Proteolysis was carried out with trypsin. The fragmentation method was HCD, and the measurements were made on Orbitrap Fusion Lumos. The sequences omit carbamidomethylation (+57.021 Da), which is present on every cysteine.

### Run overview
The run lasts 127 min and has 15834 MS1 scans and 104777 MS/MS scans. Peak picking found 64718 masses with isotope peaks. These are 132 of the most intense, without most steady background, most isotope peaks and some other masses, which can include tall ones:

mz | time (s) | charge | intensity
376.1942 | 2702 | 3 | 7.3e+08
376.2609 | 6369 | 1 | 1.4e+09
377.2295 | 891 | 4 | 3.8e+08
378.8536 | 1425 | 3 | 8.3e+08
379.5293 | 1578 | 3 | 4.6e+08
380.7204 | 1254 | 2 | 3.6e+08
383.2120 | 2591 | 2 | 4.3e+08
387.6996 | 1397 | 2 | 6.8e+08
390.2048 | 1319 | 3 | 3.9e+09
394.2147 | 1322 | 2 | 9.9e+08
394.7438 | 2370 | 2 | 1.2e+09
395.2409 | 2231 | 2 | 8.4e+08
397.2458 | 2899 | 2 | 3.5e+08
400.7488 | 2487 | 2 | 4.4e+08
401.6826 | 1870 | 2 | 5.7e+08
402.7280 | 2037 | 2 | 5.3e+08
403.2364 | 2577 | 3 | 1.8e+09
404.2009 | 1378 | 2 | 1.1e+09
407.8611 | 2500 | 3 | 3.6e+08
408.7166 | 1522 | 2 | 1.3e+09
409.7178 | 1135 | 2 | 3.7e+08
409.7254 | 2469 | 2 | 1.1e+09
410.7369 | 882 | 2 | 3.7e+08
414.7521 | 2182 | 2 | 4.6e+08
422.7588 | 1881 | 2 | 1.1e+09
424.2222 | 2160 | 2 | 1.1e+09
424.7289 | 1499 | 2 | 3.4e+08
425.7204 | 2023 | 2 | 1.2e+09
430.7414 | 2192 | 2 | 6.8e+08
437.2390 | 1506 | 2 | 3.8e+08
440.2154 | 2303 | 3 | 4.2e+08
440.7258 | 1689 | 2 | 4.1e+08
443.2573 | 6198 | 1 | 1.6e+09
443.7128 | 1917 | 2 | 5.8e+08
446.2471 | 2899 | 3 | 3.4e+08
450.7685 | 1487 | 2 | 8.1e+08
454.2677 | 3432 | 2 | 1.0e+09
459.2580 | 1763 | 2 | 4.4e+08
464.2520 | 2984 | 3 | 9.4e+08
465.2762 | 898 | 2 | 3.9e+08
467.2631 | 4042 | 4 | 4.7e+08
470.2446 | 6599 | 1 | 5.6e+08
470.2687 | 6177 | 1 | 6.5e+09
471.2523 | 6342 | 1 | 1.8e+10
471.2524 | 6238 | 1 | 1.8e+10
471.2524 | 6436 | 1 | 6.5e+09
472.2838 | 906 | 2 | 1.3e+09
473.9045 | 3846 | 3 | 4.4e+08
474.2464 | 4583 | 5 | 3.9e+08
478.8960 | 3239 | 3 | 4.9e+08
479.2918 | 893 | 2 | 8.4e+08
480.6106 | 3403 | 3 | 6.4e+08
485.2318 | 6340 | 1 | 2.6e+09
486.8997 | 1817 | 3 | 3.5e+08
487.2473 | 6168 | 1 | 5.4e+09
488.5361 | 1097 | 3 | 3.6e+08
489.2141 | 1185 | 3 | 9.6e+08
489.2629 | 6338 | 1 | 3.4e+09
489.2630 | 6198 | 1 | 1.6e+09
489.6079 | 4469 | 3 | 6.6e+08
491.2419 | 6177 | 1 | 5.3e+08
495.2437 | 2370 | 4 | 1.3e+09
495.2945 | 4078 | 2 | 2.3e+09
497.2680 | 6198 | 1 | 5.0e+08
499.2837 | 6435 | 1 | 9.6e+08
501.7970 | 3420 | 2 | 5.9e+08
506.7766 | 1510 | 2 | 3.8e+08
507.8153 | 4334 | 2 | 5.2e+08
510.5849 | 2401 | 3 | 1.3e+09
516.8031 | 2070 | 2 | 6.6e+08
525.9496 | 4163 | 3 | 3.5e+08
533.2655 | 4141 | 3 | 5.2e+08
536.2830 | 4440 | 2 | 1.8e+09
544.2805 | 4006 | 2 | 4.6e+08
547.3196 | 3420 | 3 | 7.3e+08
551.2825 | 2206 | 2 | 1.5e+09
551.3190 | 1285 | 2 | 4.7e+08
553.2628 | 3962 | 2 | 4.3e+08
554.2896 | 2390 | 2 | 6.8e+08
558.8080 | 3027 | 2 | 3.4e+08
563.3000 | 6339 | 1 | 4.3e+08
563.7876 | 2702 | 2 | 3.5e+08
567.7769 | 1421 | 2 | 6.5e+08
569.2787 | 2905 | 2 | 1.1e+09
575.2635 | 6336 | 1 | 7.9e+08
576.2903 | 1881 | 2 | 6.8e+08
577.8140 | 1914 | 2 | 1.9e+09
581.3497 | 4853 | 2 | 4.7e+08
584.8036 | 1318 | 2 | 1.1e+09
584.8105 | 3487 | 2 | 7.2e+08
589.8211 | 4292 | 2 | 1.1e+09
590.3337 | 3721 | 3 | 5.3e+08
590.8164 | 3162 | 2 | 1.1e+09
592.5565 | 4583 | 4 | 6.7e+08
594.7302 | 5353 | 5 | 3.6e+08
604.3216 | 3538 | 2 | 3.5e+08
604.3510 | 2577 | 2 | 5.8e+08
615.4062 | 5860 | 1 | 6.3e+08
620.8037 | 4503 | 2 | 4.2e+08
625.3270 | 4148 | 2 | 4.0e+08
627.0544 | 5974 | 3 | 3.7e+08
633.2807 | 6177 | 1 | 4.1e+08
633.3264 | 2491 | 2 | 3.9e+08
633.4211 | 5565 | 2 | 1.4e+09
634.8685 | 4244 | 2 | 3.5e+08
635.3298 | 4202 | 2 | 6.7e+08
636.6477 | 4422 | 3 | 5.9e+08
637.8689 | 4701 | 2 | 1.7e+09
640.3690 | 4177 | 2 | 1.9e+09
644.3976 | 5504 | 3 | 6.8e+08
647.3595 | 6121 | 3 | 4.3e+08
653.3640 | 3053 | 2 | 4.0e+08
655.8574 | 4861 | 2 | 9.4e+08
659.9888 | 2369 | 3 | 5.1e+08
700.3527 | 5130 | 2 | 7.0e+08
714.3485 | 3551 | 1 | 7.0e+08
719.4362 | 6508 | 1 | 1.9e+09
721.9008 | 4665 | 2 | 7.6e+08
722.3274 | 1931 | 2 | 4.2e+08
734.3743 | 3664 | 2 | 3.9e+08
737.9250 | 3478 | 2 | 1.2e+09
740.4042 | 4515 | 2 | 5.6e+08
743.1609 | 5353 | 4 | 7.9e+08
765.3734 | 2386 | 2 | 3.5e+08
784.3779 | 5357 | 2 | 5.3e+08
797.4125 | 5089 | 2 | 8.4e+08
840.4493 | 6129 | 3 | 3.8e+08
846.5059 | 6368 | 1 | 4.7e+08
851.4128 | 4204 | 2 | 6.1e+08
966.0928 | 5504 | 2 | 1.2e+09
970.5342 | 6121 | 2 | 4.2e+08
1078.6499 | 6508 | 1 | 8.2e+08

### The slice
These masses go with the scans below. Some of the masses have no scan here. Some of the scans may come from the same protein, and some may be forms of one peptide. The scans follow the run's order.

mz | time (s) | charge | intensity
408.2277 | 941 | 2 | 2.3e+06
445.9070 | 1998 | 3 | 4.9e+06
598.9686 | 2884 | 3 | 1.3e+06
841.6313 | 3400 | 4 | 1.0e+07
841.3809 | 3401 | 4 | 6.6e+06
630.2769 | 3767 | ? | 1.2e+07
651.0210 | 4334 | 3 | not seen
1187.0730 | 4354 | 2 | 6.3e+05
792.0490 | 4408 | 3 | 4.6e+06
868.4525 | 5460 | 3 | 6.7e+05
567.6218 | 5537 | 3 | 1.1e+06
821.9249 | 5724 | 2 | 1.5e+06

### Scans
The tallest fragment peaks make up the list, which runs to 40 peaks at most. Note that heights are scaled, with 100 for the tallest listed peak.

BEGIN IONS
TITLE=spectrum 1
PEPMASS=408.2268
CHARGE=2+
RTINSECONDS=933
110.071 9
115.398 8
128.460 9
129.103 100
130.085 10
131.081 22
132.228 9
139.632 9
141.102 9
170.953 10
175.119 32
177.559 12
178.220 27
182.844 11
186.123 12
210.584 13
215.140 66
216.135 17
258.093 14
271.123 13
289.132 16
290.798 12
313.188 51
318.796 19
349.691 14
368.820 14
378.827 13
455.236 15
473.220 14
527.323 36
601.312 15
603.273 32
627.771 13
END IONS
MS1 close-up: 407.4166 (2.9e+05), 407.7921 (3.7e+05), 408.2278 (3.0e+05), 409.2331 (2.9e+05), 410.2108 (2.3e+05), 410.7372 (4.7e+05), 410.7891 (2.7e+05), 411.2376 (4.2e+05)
Interpretation: KCPSKPV
P(correct): 0.95
Fragment ions: y2 (215.14), int. PSK (313.19), y5 (527.32), b2 (289.13), b5 (601.31), b6^2 (349.69), b4 (473.22), b2-H2O (271.12)

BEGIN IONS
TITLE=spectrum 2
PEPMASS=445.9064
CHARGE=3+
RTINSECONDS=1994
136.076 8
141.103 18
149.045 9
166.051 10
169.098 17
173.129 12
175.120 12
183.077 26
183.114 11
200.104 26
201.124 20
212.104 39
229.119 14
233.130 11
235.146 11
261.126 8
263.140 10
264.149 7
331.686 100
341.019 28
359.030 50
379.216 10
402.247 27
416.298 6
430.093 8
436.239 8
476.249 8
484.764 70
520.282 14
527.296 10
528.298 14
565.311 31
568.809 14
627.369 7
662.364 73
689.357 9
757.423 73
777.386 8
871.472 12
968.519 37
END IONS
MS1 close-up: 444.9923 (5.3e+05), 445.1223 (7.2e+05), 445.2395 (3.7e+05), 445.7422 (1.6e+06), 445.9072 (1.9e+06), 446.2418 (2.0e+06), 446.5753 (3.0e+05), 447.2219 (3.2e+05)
Interpretation: DLHVPNEDRIK
P(correct): 0.75
Other candidates: DLHVNPEDRIK 0.15
The peaks leave doubt about the order of one residue pair.
Fragment ions, taking the likeliest candidate: a2 (201.12), b2 (229.12), y7 (871.47), b4^2 (233.13), y7^2 (436.24), y3 (416.30)

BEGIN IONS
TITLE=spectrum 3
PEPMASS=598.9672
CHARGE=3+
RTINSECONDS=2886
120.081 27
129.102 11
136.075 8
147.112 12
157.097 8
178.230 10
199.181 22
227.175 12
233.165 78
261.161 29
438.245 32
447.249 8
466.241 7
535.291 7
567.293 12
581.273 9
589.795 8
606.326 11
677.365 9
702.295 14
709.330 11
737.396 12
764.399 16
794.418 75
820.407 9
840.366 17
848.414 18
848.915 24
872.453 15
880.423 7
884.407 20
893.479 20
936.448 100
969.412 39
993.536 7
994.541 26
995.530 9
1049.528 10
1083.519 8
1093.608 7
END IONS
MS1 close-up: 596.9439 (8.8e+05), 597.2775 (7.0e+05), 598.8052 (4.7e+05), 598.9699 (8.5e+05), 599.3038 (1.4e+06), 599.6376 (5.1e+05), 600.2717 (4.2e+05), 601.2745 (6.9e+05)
Interpretation: VGGEETEVTVGGLEPGHK
P(correct): 0.99
Fragment ions: y8 (794.42), y4 (438.25), y10 (994.54), y17^2 iso1 (848.92), y9 (893.48), b9-H2O (884.41), y17^2 (848.41), b7 (702.30), y5 (567.29), y1 (147.11), y7 (737.40), a2 (129.10), b2 (157.10), y9^2 (447.25), y11 (1093.61)

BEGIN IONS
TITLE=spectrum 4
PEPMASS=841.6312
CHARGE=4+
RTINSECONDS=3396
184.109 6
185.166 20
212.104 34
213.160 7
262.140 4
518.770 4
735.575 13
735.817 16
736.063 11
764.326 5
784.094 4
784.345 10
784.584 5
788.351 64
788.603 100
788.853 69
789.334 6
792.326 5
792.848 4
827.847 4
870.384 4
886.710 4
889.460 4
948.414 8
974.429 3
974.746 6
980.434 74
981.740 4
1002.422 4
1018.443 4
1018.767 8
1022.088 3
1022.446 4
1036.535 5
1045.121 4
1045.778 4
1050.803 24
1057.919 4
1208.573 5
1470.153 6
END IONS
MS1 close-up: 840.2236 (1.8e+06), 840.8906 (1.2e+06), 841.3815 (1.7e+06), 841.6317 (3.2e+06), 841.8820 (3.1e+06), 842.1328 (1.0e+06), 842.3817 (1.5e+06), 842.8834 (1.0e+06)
Interpretation: LVPNPGQEDMDRDGVGDACQGDFDADKVVDK at M+1
P(correct): 0.85
Fragment ions: y27^3 (980.43), y29^3 (1050.80), a2 (185.17), y14^2 (784.35), y18^2 (948.41), b2 (213.16), y27^2 (1470.15), y11 (1208.57), y9 (1036.54), y8 (889.46), y9^2 (518.77), y28^3 (1018.44), y2 (262.14), y16^2 (870.38)

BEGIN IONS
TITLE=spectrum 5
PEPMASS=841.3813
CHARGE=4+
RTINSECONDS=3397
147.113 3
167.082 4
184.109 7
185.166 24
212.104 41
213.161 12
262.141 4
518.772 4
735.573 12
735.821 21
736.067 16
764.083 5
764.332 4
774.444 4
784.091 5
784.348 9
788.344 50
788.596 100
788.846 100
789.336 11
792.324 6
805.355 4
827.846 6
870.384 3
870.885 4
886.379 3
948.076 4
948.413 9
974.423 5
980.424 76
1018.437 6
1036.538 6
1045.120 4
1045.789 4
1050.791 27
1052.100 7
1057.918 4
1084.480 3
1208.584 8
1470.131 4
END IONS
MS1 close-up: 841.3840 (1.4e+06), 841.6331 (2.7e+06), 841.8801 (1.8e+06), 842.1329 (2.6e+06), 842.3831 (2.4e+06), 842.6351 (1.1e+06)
Interpretation: LVPNPGQEDMDRDGVGDACQGDFDADKVVDK
P(correct): 0.90
Fragment ions: y29^4 iso1 (788.60), y29^4 iso2 (788.85), y27^3 (980.42), y29^4 (788.34), y29^3 (1050.79), a2 (185.17), b2 (213.16), y26^3 iso1 (948.41), y11 (1208.58), y28^3 (1018.44), y9 (1036.54), y28^4 (764.08), y7 (774.44), y2 (262.14), y27^2 (1470.13), y28^4 iso1 (764.33), y26^3 (948.08), y9^2 (518.77), y16^2 iso1 (870.89), y1 (147.11), y24^3 (886.38), y16^2 (870.38)

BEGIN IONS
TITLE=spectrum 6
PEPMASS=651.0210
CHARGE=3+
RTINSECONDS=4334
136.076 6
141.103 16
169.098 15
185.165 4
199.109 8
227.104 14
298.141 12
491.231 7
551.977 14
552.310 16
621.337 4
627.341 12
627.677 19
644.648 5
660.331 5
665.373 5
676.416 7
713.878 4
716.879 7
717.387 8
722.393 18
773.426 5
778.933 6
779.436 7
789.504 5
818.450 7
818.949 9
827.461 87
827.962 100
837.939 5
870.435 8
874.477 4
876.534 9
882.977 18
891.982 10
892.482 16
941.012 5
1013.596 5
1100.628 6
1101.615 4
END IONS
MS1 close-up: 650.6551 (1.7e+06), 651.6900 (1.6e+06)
Interpretation: APEPINTQSHSIQILFR
P(correct): 0.99
Fragment ions: y14^2 iso1 (827.96), y14^2 (827.46), y16^3 iso1 (627.68), y12^2 (722.39), y15-H2O^2 (882.98), y15^2 iso1 (892.48), a2 (141.10), y14^3 iso1 (552.31), b2 (169.10), int. PE (227.10), y14^3 (551.98), y16^3 (627.34), b3 (298.14), y15^2 (891.98), y7 (876.53), y14-NH3^2 (818.95), int. PE-CO (199.11), y5 (676.42), y13^2 iso1 (779.44), y14-H2O^2 (818.45), y13^2 (778.93), y9 (1100.63), y11^2 (665.37), y8 (1013.60), y6 (789.50), y12-NH3^2 (713.88)

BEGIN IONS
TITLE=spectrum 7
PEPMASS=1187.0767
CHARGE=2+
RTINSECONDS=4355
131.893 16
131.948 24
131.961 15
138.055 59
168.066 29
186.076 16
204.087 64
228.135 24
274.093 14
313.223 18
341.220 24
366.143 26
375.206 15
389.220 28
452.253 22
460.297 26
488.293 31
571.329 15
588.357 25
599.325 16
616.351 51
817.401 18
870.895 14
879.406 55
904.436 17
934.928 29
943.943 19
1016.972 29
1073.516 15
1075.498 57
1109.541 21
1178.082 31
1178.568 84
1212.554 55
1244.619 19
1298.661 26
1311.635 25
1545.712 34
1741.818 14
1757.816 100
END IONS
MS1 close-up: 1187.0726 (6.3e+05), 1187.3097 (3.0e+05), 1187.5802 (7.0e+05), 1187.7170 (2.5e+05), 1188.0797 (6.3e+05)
Interpretation: VGALFQPDSFVHGNSGAGNNWAK
P(correct): 0.99
Fragment ions: y17 (1757.82), p-NH3^2 (1178.57), y11 (1075.50), y12 (1212.55), y17^2 (879.41), b6 (616.35), y15 (1545.71), b5 (488.29), p-H2O^2 (1178.08), y18-NH3^2 (934.93), y19^2 (1016.97), int. LFQ (389.22), b12 (1298.66), a5 (460.30), a6 (588.36), y13 (1311.64), b3 (228.14), b4 (341.22), a4 (313.22), y8 (817.40), y9 (904.44), b6-NH3 (599.33), y20^2 (1073.52), y17-NH3^2 (870.90), b18 (1741.82)

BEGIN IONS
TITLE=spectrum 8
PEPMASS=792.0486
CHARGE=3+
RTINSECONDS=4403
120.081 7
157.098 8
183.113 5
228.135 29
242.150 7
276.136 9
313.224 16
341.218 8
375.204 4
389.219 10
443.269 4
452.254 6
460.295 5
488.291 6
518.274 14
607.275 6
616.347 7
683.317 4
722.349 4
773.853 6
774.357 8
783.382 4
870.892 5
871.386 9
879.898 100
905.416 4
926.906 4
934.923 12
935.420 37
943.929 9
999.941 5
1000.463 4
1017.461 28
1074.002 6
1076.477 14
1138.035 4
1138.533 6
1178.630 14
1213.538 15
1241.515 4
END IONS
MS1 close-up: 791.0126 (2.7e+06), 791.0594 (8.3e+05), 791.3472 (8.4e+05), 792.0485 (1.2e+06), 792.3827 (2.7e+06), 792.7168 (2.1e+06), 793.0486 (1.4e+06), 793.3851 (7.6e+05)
Compared with scan 7, the neutral mass is about 0.99 Da heavier. Shared peaks include that scan's b3, b4, b5 and b6. Shifted by that mass, divided by the ion's charge: scan 7's y9 to 905.42, y11 to 1076.48, y12 to 1213.54, y17^2 to 879.90, y19^2 to 1017.46.
Interpretation: VGALFQPDSFVHGNSGAGN(deam)NWAK
P(correct): 0.85
Other candidates: VGALFQPDSFVHGN(deam)SGAGNNWAK 0.10
The doubt is over which residue is modified.
Fragment ions, taking the likeliest candidate: y17^2 (879.90), y18-NH3^2 (935.42), b3 (228.14), y19^2 (1017.46), a4 (313.22), y12 (1213.54), y4 (518.27), y11 (1076.48), y18-H2O^2 (934.92), int. LFQ (389.22), y17-NH3^2 (871.39), y18^2 (943.93), int. FQ (276.14), b4 (341.22), y15^2 iso1 (774.36), b2 (157.10), immonium F (120.08), int. GAL (242.15), b6 (616.35), y15^2 (773.85), y12^2 (607.28), y22^2 iso1 (1138.53), y20^2 (1074.00), b5 (488.29), a5 (460.30), y17-H2O^2 (870.89), int. PDSFVH (683.32), y22^2 (1138.04), y9 (905.42)

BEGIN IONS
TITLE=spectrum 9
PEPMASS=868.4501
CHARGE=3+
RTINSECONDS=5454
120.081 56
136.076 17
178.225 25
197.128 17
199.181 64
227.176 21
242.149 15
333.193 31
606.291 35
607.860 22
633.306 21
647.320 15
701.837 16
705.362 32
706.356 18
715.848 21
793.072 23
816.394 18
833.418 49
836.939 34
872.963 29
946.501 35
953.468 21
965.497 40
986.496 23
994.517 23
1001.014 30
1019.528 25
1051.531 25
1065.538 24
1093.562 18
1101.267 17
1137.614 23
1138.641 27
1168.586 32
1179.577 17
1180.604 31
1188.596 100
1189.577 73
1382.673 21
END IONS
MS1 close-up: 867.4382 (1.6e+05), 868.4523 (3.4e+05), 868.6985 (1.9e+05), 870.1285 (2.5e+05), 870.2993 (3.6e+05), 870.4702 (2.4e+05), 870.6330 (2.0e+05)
Interpretation: LLPNQGLHFSISDSFIQVTGDWK at M+1
P(correct): 0.90
Fragment ions: y21^2 (1188.60), a2 (199.18), immonium F (120.08), y7 (833.42), y8 (946.50), y5 (606.29), y6 (705.36), y2 (333.19), y10 (1180.60), b2 (227.18), y12 (1382.67), y7-NH3 (816.39), y9 (1093.56), y21-H2O^2 (1179.58), int. IQ (242.15)

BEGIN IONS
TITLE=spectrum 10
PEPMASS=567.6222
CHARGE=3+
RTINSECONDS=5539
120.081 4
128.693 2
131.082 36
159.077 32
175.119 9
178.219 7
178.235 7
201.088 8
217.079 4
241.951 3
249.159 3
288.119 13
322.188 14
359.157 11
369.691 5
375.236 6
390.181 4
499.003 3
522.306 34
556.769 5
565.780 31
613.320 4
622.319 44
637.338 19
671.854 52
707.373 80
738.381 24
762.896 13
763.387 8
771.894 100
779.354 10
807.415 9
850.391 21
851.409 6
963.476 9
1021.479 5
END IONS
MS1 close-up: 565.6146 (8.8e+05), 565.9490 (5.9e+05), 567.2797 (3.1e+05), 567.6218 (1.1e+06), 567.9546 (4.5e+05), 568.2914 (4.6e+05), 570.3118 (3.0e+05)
Interpretation: SAEAVLGEALTDFSLR plus a sodium ion in place of a proton (+21.982 Da), site not determined
P(correct): 0.90
Fragment ions: y14^2 (771.89), y13^2 (707.37), y12^2 (671.85), y11^2 (622.32), a2 (131.08), y4 (522.31), b2 (159.08), y10^2 (565.78), y6 (738.38), b9 (850.39), y5 (637.34), b3 (288.12), y14-H2O^2 (762.90), b4 (359.16), b8 (779.35), y15^2 (807.42), b10 (963.48), y1 (175.12), y14-NH3^2 (763.39), int. AE (201.09), y3 (375.24), y10-H2O^2 (556.77), y6^2 (369.69), y11-H2O^2 (613.32), immonium F (120.08)

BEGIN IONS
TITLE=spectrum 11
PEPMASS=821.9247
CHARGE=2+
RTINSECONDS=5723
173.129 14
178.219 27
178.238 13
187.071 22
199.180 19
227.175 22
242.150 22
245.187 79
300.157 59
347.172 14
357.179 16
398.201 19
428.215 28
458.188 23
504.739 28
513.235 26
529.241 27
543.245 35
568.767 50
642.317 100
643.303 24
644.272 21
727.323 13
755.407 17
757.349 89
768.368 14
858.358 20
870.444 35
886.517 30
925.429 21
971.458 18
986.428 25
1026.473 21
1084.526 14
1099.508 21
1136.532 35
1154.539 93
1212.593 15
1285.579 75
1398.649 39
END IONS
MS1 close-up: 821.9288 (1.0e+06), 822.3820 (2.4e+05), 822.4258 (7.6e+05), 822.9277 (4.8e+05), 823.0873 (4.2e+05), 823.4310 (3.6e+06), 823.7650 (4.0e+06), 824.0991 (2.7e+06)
Interpretation: DALQDVDPATQMLLL
P(correct): 0.99
Fragment ions: b6 (642.32), b11 (1154.54), b7 (757.35), y2 (245.19), b12 (1285.58), b3 (300.16), b13 (1398.65), b5 (543.25), b11-H2O (1136.53), y8 (886.52), b4 (428.22), int. QDVD (458.19), int. LQ (242.15), b2 (187.07), y2-H2O (227.18), b9 (925.43), b10 (1026.47), int. LQD (357.18)

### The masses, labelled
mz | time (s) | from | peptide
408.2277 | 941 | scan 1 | KCPSKPV
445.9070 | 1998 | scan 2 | DLHVPNEDRIK (uncertain)
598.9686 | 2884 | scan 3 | VGGEETEVTVGGLEPGHK
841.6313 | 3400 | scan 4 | LVPNPGQEDMDRDGVGDACQGDFDADKVVDK at M+1
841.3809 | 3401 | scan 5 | LVPNPGQEDMDRDGVGDACQGDFDADKVVDK
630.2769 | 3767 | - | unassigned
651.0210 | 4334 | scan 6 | APEPINTQSHSIQILFR
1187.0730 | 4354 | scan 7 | VGALFQPDSFVHGNSGAGNNWAK
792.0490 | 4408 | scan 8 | VGALFQPDSFVHGNSGAGN(deam)NWAK (site uncertain)
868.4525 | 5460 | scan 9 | LLPNQGLHFSISDSFIQVTGDWK at M+1
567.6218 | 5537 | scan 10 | SAEAVLGEALTDFSLR plus a sodium ion in place of a proton (+21.982 Da), site not determined
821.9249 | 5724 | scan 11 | DALQDVDPATQMLLL